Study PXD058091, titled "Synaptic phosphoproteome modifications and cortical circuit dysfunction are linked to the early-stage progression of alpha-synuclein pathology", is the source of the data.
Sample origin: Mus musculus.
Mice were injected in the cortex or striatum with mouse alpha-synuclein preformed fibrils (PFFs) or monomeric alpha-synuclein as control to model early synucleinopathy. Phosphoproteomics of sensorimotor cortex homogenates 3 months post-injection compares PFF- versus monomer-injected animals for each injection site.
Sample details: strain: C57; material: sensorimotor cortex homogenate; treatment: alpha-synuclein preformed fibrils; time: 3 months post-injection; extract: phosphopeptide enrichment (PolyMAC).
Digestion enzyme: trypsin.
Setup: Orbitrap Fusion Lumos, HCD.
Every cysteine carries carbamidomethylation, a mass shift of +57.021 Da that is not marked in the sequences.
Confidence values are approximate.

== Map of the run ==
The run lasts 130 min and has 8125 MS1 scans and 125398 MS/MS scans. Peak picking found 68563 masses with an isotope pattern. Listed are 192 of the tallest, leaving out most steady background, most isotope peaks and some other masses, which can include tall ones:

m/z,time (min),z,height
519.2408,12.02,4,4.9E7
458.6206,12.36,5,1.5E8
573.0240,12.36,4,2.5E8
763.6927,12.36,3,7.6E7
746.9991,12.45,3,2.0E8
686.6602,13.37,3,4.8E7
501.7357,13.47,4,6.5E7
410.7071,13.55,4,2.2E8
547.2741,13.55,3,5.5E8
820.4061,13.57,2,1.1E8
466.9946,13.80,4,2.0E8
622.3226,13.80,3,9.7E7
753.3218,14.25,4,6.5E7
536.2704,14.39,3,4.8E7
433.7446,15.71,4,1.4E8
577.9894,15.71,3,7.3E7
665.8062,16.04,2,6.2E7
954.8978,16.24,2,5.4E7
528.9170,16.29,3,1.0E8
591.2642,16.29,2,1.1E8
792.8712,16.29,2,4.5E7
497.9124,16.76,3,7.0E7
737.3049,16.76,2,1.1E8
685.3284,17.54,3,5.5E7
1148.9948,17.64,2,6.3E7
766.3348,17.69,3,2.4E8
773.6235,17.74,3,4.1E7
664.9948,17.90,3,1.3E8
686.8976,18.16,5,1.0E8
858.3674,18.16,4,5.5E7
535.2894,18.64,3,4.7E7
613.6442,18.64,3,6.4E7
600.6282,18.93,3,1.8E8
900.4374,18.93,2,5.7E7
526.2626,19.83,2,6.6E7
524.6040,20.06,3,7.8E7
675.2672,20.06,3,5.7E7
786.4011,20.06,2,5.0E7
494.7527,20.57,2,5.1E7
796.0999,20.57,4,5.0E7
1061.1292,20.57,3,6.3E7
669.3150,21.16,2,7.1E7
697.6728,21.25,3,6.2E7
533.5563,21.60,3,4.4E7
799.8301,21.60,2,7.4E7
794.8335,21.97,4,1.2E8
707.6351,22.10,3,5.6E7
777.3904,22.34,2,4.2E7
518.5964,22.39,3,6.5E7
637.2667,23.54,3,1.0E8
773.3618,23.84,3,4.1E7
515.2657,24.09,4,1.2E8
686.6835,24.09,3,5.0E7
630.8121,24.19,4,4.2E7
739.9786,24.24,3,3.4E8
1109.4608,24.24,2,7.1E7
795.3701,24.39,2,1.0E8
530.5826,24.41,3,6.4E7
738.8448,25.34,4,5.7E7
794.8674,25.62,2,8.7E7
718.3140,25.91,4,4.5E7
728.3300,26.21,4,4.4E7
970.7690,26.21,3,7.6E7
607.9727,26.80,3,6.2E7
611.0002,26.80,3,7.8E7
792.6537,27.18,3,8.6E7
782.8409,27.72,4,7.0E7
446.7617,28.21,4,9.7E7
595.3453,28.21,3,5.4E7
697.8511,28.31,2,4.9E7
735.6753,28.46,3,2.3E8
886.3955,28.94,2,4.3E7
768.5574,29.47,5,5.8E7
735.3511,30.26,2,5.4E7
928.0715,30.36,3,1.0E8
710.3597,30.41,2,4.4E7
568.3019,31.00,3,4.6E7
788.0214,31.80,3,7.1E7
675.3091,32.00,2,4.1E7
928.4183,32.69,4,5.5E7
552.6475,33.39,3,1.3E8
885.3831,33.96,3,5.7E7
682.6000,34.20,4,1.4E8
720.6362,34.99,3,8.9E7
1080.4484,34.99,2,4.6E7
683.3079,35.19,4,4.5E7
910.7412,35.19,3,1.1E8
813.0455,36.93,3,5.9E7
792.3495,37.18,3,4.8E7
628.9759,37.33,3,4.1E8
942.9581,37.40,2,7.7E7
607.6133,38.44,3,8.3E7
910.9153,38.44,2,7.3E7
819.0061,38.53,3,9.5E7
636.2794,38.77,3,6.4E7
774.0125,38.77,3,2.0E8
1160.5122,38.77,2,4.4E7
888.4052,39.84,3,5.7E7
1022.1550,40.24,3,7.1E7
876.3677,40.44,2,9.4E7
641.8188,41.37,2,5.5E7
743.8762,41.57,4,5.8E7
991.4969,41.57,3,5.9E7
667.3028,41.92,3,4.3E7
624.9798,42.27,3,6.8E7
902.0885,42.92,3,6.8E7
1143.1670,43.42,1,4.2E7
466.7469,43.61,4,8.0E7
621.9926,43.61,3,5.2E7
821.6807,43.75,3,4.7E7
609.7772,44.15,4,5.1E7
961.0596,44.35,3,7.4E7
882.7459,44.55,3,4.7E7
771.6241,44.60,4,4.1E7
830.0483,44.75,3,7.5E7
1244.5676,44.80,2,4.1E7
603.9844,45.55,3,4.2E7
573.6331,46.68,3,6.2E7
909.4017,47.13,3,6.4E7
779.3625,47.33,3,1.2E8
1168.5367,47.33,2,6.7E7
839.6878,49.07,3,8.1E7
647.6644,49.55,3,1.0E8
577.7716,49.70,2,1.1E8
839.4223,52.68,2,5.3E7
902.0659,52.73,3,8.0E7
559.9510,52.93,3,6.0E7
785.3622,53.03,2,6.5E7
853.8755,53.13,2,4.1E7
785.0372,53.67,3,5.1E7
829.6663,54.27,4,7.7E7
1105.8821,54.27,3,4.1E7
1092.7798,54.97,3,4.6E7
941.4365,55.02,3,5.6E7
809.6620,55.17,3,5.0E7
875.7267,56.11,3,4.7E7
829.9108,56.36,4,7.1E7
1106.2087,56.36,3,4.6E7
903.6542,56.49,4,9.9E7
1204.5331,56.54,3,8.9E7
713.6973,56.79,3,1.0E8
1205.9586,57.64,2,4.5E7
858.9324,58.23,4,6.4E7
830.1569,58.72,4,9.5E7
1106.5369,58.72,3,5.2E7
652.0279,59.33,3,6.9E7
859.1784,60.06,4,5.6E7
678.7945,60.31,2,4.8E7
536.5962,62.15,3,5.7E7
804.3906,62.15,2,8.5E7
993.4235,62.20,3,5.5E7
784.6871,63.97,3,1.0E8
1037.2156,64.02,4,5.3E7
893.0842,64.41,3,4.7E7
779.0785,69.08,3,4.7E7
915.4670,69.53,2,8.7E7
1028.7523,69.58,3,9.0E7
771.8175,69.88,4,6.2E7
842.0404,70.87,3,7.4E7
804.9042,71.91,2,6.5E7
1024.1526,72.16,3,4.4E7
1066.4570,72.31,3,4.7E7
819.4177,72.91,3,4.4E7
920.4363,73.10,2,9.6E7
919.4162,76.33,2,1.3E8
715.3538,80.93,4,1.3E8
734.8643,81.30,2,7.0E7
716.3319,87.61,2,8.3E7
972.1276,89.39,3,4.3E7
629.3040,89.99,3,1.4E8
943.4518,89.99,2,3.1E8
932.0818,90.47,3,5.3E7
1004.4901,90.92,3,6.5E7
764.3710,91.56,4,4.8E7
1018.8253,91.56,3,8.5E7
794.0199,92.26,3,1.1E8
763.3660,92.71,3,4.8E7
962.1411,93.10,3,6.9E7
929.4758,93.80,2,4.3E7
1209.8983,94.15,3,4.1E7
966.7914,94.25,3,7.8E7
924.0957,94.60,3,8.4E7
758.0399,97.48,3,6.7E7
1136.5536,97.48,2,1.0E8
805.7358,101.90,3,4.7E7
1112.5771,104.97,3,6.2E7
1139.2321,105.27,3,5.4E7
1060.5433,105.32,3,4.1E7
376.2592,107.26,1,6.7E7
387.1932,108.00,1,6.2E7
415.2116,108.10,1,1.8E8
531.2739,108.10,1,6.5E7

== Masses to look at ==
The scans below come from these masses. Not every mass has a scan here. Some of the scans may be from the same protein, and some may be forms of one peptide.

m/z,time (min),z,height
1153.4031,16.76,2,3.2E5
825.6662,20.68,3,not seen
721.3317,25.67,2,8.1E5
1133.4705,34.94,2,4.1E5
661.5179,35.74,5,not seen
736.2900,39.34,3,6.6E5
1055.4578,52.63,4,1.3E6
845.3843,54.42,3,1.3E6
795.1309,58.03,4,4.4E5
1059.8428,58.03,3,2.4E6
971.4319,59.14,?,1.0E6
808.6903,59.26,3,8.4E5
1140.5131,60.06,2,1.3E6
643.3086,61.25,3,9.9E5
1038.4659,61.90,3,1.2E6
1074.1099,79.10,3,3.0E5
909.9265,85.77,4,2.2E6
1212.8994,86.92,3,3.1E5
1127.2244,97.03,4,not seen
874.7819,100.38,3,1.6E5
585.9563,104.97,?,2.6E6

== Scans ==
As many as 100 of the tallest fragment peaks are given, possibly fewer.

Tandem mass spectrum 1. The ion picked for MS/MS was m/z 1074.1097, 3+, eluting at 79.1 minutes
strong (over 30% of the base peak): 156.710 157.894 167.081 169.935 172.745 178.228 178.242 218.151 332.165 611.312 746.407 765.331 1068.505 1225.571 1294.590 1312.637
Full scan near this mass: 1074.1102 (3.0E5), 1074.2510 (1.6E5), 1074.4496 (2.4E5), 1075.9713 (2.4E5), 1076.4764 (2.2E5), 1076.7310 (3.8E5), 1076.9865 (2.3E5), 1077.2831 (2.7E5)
Candidate peptides:
* CKLEEMGFQDS(+79.97)DGDSQPFSLQETYEAK at M+1: 0.35
* CKLEEMGFQDSDGDS(+79.97)QPFSLQETYEAK at M+1: 0.20
From: Septin-8 (Septin8, Q8CHH9), if the peptide is right
Assignments (first sequence): 218.15 (y_2); 611.31 (y_5); 1068.51 (y_9); 1312.64 (y_11)

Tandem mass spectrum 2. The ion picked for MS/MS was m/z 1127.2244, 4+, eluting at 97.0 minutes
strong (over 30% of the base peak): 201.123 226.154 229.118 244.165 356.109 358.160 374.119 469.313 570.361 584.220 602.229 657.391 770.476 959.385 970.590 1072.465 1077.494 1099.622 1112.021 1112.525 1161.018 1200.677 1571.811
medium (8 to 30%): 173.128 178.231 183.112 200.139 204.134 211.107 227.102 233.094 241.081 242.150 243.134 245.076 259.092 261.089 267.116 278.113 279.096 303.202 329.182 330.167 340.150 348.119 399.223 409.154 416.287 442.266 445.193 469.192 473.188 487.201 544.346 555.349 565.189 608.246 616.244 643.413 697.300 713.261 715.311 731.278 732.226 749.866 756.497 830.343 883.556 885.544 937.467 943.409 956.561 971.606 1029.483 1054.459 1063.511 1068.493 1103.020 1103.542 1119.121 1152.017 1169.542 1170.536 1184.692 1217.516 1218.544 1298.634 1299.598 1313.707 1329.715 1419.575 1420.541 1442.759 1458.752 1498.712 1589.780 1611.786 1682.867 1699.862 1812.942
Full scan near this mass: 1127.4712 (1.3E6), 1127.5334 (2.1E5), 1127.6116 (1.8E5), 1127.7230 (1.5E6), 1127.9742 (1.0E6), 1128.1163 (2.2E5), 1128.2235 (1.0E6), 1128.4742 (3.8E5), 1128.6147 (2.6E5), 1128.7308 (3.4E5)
Candidate peptides:
* EVEEDLDELYDSLEMYNPS(+79.97)DS(+79.97)GPEMEETESILSTPKPK: 0.90
From: Phosphofurin acidic cluster sorting protein 1 (Pacs1, Q8K212)
Assignments: 244.17 (y_2); 469.31 (y_4); 570.36 (y_5); 657.39 (y_6); 770.48 (y_7); 883.56 (y_8); 970.59 (y_9); 1099.62 (y_10); 1200.68 (y_11); 1329.72 (y_12); 1458.75 (y_13); 229.12 (b_2); 358.16 (b_3); 487.20 (b_4); 602.23 (b_5); 715.31 (b_6); 830.34 (b_7); 959.39 (b_8); 1072.47 (b_9); 226.15 (y_2-H2O); 1571.81 (y_14-H2O); 1161.02 (y_21-H3PO4 2+); 211.11 (b_2-H2O); 340.15 (b_3-H2O); 469.19 (b_4-H2O); 584.22 (b_5-H2O); 697.30 (b_6-H2O); 1054.46 (b_9-H2O); 1217.52 (b_10-H2O); 1419.58 (b_12-H2O); 201.12 (a_2); 330.17 (a_3); 227.10 (int(PE)); 233.09 (int(EM-CO)); 241.08 (int(EE-H2O)); 243.13 (int(EL)); 245.08 (int(ED)); 259.09 (int(EE)); 261.09 (int(EM)); 278.11 (int(YN)); 279.10 (int(YD)); 356.11 (int(EED-H2O)); 374.12 (int(EED)); 399.22 (int(LSTP)); 409.15 (int(MYN)); 445.19 (int(DSLE)); 473.19 (int(VEED))

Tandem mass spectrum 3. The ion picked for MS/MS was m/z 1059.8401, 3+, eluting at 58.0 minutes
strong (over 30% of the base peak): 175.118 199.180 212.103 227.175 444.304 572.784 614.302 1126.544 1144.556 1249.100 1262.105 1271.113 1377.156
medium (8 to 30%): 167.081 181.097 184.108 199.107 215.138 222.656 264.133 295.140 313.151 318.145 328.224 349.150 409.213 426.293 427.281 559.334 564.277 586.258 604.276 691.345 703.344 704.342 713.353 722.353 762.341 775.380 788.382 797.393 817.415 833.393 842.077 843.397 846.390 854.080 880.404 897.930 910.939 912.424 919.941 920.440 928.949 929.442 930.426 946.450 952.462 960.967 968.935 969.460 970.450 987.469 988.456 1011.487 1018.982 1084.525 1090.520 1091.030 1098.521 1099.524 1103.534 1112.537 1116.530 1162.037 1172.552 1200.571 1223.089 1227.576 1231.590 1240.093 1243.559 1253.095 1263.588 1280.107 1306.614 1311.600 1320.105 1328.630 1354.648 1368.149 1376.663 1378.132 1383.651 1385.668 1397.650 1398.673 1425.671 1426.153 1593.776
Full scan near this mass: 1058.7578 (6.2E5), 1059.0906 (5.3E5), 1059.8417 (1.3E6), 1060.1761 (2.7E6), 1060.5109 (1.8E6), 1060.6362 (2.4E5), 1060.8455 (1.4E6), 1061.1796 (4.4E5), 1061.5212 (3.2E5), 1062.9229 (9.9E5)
Candidate peptides:
* LLTPNPGYGTQVGTSPAPTT(+79.97)PTEEEDLRR: 0.95
From: Mucolipin-1 (Mcoln1, Q99J21)
Assignments: 175.12 (y_1); 444.30 (y_3); 222.66 (y_3 2+); 559.33 (y_4); 817.42 (y_6); 409.21 (y_6 2+); 946.45 (y_7); 1144.56 (y_9); 572.78 (y_9 2+); 762.34 (y_12 2+); 846.39 (y_14 2+); 968.94 (y_17 2+); 1320.11 (y_24 2+); 227.18 (b_2); 328.22 (b_3); 426.29 (y_3-H2O); 427.28 (y_3-NH3); 929.44 (y_7-NH3); 1126.54 (y_9-H2O); 564.28 (y_9-NH3 2+); 614.30 (y_10-H3PO4 2+); 1328.63 (y_11-H3PO4); 713.35 (y_12-H3PO4 2+); 1593.78 (y_14-H3PO4); 797.39 (y_14-H3PO4 2+); 919.94 (y_17-H3PO4 2+); 1112.54 (y_21-H3PO4 2+); 1271.11 (y_24-H3PO4 2+); 1311.60 (y_24-NH3 2+); 1376.66 (y_26-H3PO4 2+); 199.18 (a_2); 181.10 (int(TP-H2O)); 184.11 (int(PN-CO)); 199.11 (int(TP)); 212.10 (int(PN)); 215.14 (int(LT)); 295.14 (int(TPN-H2O)); 313.15 (int(TPN)); 318.15 (int(PGY)); 586.26 (int(PNPGYG)); 604.28 (int(PGYGTQ)); 920.44 (y_17-H3PO4 2+ isotope); 1377.16 (y_26-H3PO4 2+ isotope)

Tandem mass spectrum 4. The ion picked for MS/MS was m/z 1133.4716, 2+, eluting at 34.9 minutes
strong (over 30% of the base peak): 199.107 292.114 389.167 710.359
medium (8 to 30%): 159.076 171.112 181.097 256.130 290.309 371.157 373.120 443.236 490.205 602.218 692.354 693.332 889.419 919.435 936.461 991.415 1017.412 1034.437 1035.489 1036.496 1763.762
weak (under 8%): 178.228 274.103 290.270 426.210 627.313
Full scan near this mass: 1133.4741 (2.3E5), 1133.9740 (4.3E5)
Candidate peptides:
* QSARPST(+79.97)PEPDCTQLEPTGD: 0.75
* QSARPS(+79.97)TPEPDCTQLEPTGD: 0.15
From: TBC1 domain family member 1 (Tbc1d1, Q60949)
Assignments (first sequence): 292.11 (y_3); 389.17 (y_4); 443.24 (b_4); 1034.44 (b_9); 274.10 (y_3-H2O); 371.16 (y_4-H2O); 426.21 (b_4-NH3); 710.36 (b_7-H3PO4); 936.46 (b_9-H3PO4); 1017.41 (b_9-NH3); 159.08 (int(SA)); 171.11 (int(PT-CO)); 181.10 (int(PT-H2O)); 199.11 (int(PT)); 256.13 (int(PTG)); 373.12 (int(PDC))

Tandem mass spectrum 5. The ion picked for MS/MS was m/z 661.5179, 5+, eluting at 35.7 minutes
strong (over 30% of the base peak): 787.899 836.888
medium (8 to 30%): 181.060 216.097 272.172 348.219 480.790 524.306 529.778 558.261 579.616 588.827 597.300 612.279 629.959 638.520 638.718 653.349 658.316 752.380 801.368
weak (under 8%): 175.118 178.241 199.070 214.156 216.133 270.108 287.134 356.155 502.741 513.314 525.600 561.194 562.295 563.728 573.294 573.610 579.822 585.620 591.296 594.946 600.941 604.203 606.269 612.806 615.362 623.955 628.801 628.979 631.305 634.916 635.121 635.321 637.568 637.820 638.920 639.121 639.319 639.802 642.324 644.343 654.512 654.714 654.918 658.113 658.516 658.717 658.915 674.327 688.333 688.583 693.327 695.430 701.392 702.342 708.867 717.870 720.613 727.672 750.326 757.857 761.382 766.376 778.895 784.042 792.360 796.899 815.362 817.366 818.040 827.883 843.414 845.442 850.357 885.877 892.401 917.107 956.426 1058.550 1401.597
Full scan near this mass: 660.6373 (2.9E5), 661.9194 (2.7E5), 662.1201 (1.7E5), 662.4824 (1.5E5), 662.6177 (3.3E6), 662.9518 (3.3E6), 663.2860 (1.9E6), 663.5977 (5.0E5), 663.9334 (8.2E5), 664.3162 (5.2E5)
Candidate peptides: not identified

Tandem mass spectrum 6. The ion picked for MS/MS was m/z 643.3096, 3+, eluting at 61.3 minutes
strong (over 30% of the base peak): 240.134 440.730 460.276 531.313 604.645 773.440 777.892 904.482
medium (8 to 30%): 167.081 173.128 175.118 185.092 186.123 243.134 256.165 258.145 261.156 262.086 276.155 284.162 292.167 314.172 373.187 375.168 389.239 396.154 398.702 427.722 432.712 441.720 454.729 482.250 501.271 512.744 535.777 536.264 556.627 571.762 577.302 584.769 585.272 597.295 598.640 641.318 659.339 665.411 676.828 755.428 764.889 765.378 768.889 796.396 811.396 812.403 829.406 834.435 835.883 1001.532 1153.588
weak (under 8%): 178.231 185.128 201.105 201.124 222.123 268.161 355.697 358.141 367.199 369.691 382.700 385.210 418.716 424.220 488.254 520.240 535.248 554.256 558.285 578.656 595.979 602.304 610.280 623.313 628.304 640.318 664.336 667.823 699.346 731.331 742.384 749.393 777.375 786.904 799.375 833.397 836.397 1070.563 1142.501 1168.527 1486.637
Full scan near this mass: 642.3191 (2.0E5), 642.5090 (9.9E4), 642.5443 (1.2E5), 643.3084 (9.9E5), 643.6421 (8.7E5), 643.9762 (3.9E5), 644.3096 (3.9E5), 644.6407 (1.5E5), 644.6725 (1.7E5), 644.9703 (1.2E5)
Candidate peptides:
* GSLGKDTTS(+79.97)PMELAALEK: 0.98
From: Phosphofurin acidic cluster sorting protein 1 (Pacs1, Q8K212)
Assignments: 276.16 (y_2); 389.24 (y_3); 460.28 (y_4); 531.31 (y_5); 773.44 (y_7); 904.48 (y_8); 1001.53 (y_9); 501.27 (y_9 2+); 1168.53 (y_10); 584.77 (y_10 2+); 835.88 (y_15 2+); 258.15 (b_3); 558.29 (b_6); 659.34 (b_7); 755.43 (y_7-H2O); 1070.56 (y_10-H3PO4); 535.78 (y_10-H3PO4 2+); 786.90 (y_15-H3PO4 2+); 240.13 (b_3-H2O); 641.32 (b_7-H2O); 829.41 (b_9-H3PO4); 777.89 (b_16-H3PO4 2+); 173.13 (int(SL-CO)); 185.13 (int(LA)); 186.12 (int(GK)); 201.12 (int(SL)); 243.13 (int(EL)); 256.17 (int(LAA)); 314.17 (int(ELA)); 358.14 (int(PME)); 385.21 (int(ELAA)); 585.27 (y_10 2+ isotope)

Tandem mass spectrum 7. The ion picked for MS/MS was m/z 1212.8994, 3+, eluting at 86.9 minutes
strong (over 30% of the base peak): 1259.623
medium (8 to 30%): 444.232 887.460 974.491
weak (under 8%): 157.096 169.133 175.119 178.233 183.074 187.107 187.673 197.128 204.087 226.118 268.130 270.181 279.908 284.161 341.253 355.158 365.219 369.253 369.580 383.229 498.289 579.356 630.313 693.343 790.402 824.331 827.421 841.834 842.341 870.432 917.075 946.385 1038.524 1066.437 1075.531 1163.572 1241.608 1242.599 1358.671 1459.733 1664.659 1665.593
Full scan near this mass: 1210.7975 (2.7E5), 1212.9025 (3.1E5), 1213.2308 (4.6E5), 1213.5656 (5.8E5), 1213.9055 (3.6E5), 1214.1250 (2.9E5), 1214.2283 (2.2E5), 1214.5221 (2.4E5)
Candidate peptides:
* VGLVEDS(+79.97)PSTAGDGDDSPVVSLTVPSTSPPSSSGLSR: 0.60
* VGLVEDSPSTAGDGDDS(+79.97)PVVSLTVPSTSPPSSSGLSR: 0.15
* VGLVEDSPS(+79.97)TAGDGDDSPVVSLTVPSTSPPSSSGLSR: 0.05
From: Phosphofurin acidic cluster sorting protein 1 (Pacs1, Q8K212), if the peptide is right
Assignments (first sequence): 175.12 (y_1); 693.34 (y_7); 790.40 (y_8); 887.46 (y_9); 444.23 (y_9 2+); 974.49 (y_10); 1075.53 (y_11); 1259.62 (y_13); 630.31 (y_13 2+); 1358.67 (y_14); 1459.73 (y_15); 157.10 (b_2); 270.18 (b_3); 369.25 (b_4); 498.29 (b_5); 870.43 (y_9-NH3); 1241.61 (y_13-H2O); 1242.60 (y_13-NH3); 946.39 (b_9-H2O); 1038.52 (b_11-H3PO4); 1664.66 (b_17-H2O); 341.25 (a_4); 169.13 (int(PV-CO)); 187.11 (int(VS)); 197.13 (int(PV)); 284.16 (int(SPV)); 383.23 (int(SPVV))

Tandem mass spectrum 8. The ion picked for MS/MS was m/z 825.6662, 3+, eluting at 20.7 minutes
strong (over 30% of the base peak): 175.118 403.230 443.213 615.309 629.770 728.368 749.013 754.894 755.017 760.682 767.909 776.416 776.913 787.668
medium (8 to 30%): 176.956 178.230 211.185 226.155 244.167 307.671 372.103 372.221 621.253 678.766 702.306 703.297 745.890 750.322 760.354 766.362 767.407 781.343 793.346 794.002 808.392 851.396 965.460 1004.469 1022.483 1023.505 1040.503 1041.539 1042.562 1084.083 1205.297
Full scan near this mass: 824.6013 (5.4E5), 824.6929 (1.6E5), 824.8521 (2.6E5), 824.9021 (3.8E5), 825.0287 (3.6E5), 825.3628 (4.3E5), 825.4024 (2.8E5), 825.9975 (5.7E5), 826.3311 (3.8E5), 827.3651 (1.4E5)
Candidate peptides:
* RTEARS(+79.97)SDEENGPPSS(+79.97)PDLDR: 0.35
* RTEARSS(+79.97)DEENGPPSS(+79.97)PDLDR: 0.35
* RT(+79.97)EARSSDEENGPPSS(+79.97)PDLDR: 0.05
* RTEARS(+79.97)SDEENGPPS(+79.97)SPDLDR: 0.05
From: Proline-rich AKT1 substrate 1 (Akt1s1, Q9D1F4)
Assignments (first sequence): 175.12 (y_1); 403.23 (y_3); 615.31 (y_5); 307.67 (b_5 2+); 781.34 (b_6); 621.25 (b_10 2+); 965.46 (y_9-H3PO4); 1022.48 (y_10-H3PO4); 443.21 (b_8-H3PO4 2+)

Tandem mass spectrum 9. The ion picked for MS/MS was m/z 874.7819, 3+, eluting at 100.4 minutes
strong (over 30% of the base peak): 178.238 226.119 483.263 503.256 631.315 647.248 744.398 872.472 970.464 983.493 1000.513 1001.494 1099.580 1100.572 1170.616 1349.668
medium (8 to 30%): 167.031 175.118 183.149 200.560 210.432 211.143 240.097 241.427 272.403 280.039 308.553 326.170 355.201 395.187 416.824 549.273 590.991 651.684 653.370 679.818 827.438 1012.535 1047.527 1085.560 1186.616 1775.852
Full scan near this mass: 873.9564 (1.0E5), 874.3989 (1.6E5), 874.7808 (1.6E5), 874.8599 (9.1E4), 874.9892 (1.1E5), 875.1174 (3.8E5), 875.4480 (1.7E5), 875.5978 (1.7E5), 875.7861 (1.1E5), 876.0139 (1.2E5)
Candidate peptides:
* GPS(+79.97)PLDPLLPSVAQAVQQLQAQER: 0.90
From: UPF0500 protein C1orf216 homolog (Q8BP99)
Assignments: 175.12 (y_1); 503.26 (y_4); 631.32 (y_5); 744.40 (y_6); 1000.51 (y_8); 1099.58 (y_9); 1170.62 (y_10); 647.25 (b_6); 970.46 (b_9); 983.49 (y_8-NH3); 549.27 (b_6-H3PO4); 183.15 (int(PL-CO)); 211.14 (int(PL)); 326.17 (int(PLD))

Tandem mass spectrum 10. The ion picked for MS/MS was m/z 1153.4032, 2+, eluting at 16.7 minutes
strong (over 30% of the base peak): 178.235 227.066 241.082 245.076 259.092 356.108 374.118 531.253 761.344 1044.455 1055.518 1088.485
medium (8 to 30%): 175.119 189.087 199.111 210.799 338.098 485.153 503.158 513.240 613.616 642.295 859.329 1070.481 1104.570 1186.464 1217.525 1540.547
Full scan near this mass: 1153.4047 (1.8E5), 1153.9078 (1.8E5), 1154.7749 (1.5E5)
Candidate peptides:
* EDEEEDEDEPTETETS(+79.97)GER: 0.60
* EDEEEDEDEPTETET(+79.97)SGER: 0.30
From: Proline-rich AKT1 substrate 1 (Akt1s1, Q9D1F4)
Assignments (first sequence): 175.12 (y_1); 859.33 (y_7); 1186.46 (y_10); 245.08 (b_2); 374.12 (b_3); 503.16 (b_4); 531.25 (y_5-H3PO4); 761.34 (y_7-H3PO4); 1088.49 (y_10-H3PO4); 1217.53 (y_11-H3PO4); 227.07 (b_2-H2O); 356.11 (b_3-H2O); 485.15 (b_4-H2O); 241.08 (int(EE-H2O)); 259.09 (int(EE))

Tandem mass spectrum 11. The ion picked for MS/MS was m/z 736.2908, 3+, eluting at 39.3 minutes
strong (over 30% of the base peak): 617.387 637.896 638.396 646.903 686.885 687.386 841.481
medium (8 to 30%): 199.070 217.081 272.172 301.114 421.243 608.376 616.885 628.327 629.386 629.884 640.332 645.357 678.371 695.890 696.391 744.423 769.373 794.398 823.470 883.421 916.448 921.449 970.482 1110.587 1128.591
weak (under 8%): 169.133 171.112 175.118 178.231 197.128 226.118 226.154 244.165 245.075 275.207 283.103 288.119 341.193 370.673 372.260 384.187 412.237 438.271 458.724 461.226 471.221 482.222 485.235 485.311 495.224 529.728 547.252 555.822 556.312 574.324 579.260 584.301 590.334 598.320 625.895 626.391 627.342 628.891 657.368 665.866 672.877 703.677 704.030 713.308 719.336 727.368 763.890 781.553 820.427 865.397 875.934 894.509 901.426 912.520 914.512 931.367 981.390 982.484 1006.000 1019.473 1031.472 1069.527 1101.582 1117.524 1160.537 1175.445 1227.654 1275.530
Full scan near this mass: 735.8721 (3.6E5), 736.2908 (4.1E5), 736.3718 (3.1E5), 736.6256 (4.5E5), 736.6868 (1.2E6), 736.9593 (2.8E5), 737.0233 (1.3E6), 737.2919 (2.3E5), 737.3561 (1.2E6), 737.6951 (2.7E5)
Candidate peptides:
* KMADTS(+79.97)SMDEDFESDYKK: 0.55
* KMADTSS(+79.97)MDEDFESDYKK: 0.30
From: Ubiquitin carboxyl-terminal hydrolase 32 (Usp32, F8VPZ3)
Assignments (first sequence): 275.21 (y_2); 438.27 (y_3); 640.33 (y_5); 769.37 (y_6); 916.45 (y_7); 458.72 (y_7 2+); 1031.47 (y_8); 1275.53 (y_10); 547.25 (b_5); 421.24 (y_3-NH3)

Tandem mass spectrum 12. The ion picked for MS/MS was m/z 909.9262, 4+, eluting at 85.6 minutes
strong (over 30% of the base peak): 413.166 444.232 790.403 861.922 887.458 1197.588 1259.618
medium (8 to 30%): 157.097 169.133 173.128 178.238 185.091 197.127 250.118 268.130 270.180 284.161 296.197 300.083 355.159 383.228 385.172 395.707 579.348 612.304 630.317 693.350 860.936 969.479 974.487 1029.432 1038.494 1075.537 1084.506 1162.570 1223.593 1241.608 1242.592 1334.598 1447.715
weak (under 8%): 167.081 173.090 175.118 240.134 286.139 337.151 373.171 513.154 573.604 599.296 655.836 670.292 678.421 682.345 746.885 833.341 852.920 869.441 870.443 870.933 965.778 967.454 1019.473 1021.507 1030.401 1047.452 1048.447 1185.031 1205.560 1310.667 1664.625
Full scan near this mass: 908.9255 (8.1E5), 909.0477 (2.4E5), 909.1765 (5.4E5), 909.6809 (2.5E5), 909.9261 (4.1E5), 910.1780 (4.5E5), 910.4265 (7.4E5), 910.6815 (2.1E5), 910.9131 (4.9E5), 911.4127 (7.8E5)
Candidate peptides:
* VGLVEDS(+79.97)PSTAGDGDDSPVVSLTVPSTSPPSSSGLSR: 0.55
* VGLVEDSPSTAGDGDDS(+79.97)PVVSLTVPSTSPPSSSGLSR: 0.15
* VGLVEDSPSTAGDGDDSPVVS(+79.97)LTVPSTSPPSSSGLSR: 0.10
* VGLVEDSPS(+79.97)TAGDGDDSPVVSLTVPSTSPPSSSGLSR: 0.05
From: Phosphofurin acidic cluster sorting protein 1 (Pacs1, Q8K212)
Assignments (first sequence): 175.12 (y_1); 693.35 (y_7); 790.40 (y_8); 395.71 (y_8 2+); 887.46 (y_9); 444.23 (y_9 2+); 974.49 (y_10); 1075.54 (y_11); 1162.57 (y_12); 1259.62 (y_13); 630.32 (y_13 2+); 157.10 (b_2); 270.18 (b_3); 869.44 (y_9-H2O); 1241.61 (y_13-H2O); 1242.59 (y_13-NH3); 682.35 (b_7-H3PO4); 1664.63 (b_17-H2O); 167.08 (int(PS-H2O)); 169.13 (int(PV-CO)); 173.09 (int(TA)); 185.09 (int(PS)); 197.13 (int(PV)); 268.13 (int(PST-H2O)); 284.16 (int(SPV)); 286.14 (int(PST)); 296.20 (int(PVV)); 373.17 (int(PSTS)); 383.23 (int(SPVV))

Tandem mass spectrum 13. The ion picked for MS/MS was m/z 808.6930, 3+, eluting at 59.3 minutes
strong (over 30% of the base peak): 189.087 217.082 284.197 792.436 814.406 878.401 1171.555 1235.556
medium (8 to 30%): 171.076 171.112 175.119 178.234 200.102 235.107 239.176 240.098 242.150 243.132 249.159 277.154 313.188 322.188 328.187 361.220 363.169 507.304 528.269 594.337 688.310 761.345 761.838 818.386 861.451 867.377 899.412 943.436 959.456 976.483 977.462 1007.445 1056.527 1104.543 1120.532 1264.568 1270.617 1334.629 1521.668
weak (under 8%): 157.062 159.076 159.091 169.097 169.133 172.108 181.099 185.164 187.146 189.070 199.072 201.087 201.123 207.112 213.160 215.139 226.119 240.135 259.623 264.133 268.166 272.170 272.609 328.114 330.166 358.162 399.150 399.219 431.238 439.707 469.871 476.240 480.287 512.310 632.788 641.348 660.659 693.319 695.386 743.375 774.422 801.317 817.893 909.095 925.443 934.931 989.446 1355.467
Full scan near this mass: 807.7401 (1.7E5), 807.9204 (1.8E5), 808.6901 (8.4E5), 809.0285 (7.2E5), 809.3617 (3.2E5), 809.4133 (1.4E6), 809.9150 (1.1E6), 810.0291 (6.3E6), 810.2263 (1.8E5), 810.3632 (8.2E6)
Candidate peptides:
* SELQAYIEQCQDS(+79.97)PTSGKFR: 0.99
From: Mucolipin-1 (Mcoln1, Q99J21)
Assignments: 175.12 (y_1); 322.19 (y_2); 507.30 (y_4); 594.34 (y_5); 695.39 (y_6); 792.44 (y_7); 217.08 (b_2); 330.17 (b_3); 774.42 (y_7-H2O); 861.45 (y_8-H3PO4); 976.48 (y_9-H3PO4); 1104.54 (y_10-H3PO4); 1264.57 (y_11-H3PO4); 632.79 (y_11-H3PO4 2+); 1521.67 (y_13-H3PO4); 761.35 (y_13-H3PO4 2+); 801.32 (y_13-H2O 2+); 899.41 (y_15-H3PO4 2+); 934.93 (y_16-H3PO4 2+); 199.07 (b_2-H2O); 189.09 (a_2); 313.19 (int(LQA)); 363.17 (int(QAY))
Looks chimeric with: AVLVDLEPGTM(+15.99)DSVR [z=2] - 171.11 (b_2); 284.20 (b_3); 361.22 (y_3); 878.40 (y_8); 1007.45 (y_9); 1120.53 (y_10); 1235.56 (y_11); 1334.63 (y_12)

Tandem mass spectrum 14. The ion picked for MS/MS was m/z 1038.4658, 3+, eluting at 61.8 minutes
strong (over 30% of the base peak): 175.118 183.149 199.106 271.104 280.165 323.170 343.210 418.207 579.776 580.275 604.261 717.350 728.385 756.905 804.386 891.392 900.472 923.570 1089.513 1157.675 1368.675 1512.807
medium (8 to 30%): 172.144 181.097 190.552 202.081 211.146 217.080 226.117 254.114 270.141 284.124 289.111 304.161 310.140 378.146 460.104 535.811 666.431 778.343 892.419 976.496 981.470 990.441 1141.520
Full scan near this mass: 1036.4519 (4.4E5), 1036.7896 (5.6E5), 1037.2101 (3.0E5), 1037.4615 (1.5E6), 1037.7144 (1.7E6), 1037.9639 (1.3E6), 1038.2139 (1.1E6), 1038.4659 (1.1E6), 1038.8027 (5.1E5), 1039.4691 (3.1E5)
Candidate peptides:
* SNSVDTGPSSSLSTPTEPLS(+79.97)PTSSLGEERN: 0.90
From: Glycogen [starch] synthase, muscle (Gys1, Q9Z1E4)
Assignments: 418.21 (y_3); 717.35 (y_6); 804.39 (y_7); 1089.51 (y_10); 202.08 (b_2); 289.11 (b_3); 604.26 (b_6); 579.78 (y_11-H3PO4 2+); 1368.68 (y_13-H3PO4); 271.10 (b_3-H2O); 580.28 (y_11-H3PO4 2+ isotope)

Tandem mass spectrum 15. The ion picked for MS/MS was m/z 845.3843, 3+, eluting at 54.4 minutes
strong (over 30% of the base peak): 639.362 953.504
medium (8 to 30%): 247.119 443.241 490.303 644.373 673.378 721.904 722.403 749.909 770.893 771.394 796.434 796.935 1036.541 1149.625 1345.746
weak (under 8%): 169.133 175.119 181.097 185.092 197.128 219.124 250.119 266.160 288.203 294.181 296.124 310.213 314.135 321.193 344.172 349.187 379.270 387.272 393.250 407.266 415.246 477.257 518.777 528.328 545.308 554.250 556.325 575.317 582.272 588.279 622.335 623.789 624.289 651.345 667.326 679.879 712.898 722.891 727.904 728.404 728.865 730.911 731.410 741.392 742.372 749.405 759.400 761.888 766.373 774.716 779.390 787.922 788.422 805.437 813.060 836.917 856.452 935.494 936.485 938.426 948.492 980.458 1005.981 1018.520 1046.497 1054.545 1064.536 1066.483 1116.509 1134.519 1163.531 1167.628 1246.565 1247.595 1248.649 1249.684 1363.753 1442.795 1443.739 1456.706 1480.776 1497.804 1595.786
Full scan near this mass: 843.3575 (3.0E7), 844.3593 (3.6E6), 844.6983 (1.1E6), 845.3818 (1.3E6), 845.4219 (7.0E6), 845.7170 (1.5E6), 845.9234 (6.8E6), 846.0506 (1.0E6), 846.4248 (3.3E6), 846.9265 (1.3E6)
Candidate peptides:
* DPTLCQHKPLT(+79.97)PQGDDFSELR: 0.90
From: Ubiquitin carboxyl-terminal hydrolase 32 (Usp32, F8VPZ3)
Assignments: 175.12 (y_1); 288.20 (y_2); 651.35 (y_5); 766.37 (y_6); 938.43 (y_8); 1066.48 (y_9); 1163.53 (y_10); 582.27 (y_10 2+); 314.14 (b_3); 980.46 (b_8); 1246.57 (y_11-H3PO4); 623.79 (y_11-H3PO4 2+); 1456.71 (y_13-H3PO4); 728.87 (y_13-H3PO4 2+); 296.12 (b_3-H2O); 185.09 (a_2); 624.29 (y_11-H3PO4 2+ isotope)

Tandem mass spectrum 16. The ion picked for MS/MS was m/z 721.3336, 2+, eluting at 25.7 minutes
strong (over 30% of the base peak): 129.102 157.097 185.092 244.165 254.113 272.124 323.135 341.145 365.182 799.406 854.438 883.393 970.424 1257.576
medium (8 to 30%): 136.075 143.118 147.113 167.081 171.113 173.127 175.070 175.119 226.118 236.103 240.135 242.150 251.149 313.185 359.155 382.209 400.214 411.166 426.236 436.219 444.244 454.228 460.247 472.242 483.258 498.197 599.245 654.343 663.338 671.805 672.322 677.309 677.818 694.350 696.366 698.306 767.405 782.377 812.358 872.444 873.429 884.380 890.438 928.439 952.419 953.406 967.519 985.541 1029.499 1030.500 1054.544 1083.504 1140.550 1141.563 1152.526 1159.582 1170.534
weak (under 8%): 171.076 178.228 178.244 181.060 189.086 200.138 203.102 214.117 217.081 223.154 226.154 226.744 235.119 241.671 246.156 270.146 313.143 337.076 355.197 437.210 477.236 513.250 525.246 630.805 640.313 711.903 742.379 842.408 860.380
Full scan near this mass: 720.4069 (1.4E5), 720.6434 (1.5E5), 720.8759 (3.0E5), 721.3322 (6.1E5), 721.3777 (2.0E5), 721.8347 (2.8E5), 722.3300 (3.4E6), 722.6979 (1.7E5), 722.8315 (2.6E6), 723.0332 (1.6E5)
Candidate peptides:
* SPSSLSANVTSS(+79.97)PK: 0.98
From: Ubiquitin carboxyl-terminal hydrolase 32 (Usp32, F8VPZ3)
Assignments: 147.11 (y_1); 244.17 (y_2); 411.17 (y_3); 498.20 (y_4); 599.25 (y_5); 698.31 (y_6); 812.36 (y_7); 883.39 (y_8); 970.42 (y_9); 1083.50 (y_10); 1170.53 (y_11); 1257.58 (y_12); 677.82 (y_13 2+); 185.09 (b_2); 272.12 (b_3); 359.16 (b_4); 472.24 (b_5); 129.10 (y_1-H2O); 226.15 (y_2-H2O); 313.19 (y_3-H3PO4); 400.21 (y_4-H3PO4); 872.44 (y_9-H3PO4); 952.42 (y_9-H2O); 953.41 (y_9-NH3); 985.54 (y_10-H3PO4); 1152.53 (y_11-H2O); 1159.58 (y_12-H3PO4); 167.08 (b_2-H2O); 254.11 (b_3-H2O); 341.15 (b_4-H2O); 454.23 (b_5-H2O); 157.10 (a_2); 444.24 (a_5); 171.08 (int(TS-H2O)); 175.07 (int(SS)); 189.09 (int(TS)); 214.12 (int(NV))

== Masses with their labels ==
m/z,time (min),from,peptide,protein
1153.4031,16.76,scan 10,EDEEEDEDEPTETETS(+79.97)GER (site uncertain),Akt1s1
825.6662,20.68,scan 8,RTEARS(+79.97)SDEENGPPSS(+79.97)PDLDR (site uncertain),Akt1s1
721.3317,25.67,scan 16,SPSSLSANVTSS(+79.97)PK,Usp32
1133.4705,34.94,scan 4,QSARPST(+79.97)PEPDCTQLEPTGD (site uncertain),Tbc1d1
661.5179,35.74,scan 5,unlabelled,-
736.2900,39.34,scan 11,KMADTS(+79.97)SMDEDFESDYKK (site uncertain),Usp32
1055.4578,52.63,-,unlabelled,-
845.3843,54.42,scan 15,DPTLCQHKPLT(+79.97)PQGDDFSELR,Usp32
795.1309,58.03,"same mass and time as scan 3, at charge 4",LLTPNPGYGTQVGTSPAPTT(+79.97)PTEEEDLRR,Mcoln1
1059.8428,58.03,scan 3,LLTPNPGYGTQVGTSPAPTT(+79.97)PTEEEDLRR,Mcoln1
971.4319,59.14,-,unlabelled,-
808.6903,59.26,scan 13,SELQAYIEQCQDS(+79.97)PTSGKFR,Mcoln1
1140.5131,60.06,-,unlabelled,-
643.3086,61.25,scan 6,GSLGKDTTS(+79.97)PMELAALEK,Pacs1
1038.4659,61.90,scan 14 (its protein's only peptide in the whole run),SNSVDTGPSSSLSTPTEPLS(+79.97)PTSSLGEERN,Gys1 (rests on one peptide)
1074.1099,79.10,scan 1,CKLEEMGFQDS(+79.97)DGDSQPFSLQETYEAK at M+1 (only a guess),"Septin8, if the peptide is right"
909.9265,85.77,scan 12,VGLVEDS(+79.97)PSTAGDGDDSPVVSLTVPSTSPPSSSGLSR (site uncertain),Pacs1
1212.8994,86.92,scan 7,VGLVEDS(+79.97)PSTAGDGDDSPVVSLTVPSTSPPSSSGLSR (uncertain),"Pacs1, if the peptide is right"
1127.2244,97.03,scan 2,EVEEDLDELYDSLEMYNPS(+79.97)DS(+79.97)GPEMEETESILSTPKPK,Pacs1
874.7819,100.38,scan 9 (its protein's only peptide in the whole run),GPS(+79.97)PLDPLLPSVAQAVQQLQAQER,UPF0500 protein C1orf216 homolog (Q8BP99) (rests on one peptide)
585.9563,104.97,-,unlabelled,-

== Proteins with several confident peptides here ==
- Scans 2, 6 and 12: 3 peptides of Phosphofurin acidic cluster sorting protein 1 (Pacs1, Q8K212). These scans cover residues 359-396, 420-437 and 752-788 of its 961 residues. Scan 7 may belong here too.
- Scans 3 and 13: 2 peptides of Mucolipin-1 (Mcoln1, Q99J21). These scans cover residues 15-43 and 535-554 of its 580 residues.
- Scans 8 and 10: 2 peptides of Proline-rich AKT1 substrate 1 (Akt1s1, Q9D1F4). These scans cover residues 102-120 and 198-218 of its 257 residues.
- Scans 11, 15 and 16: 3 peptides of Ubiquitin carboxyl-terminal hydrolase 32 (Usp32, F8VPZ3). These scans cover residues 1316-1336, 1361-1374 and 1582-1599 of its 1604 residues.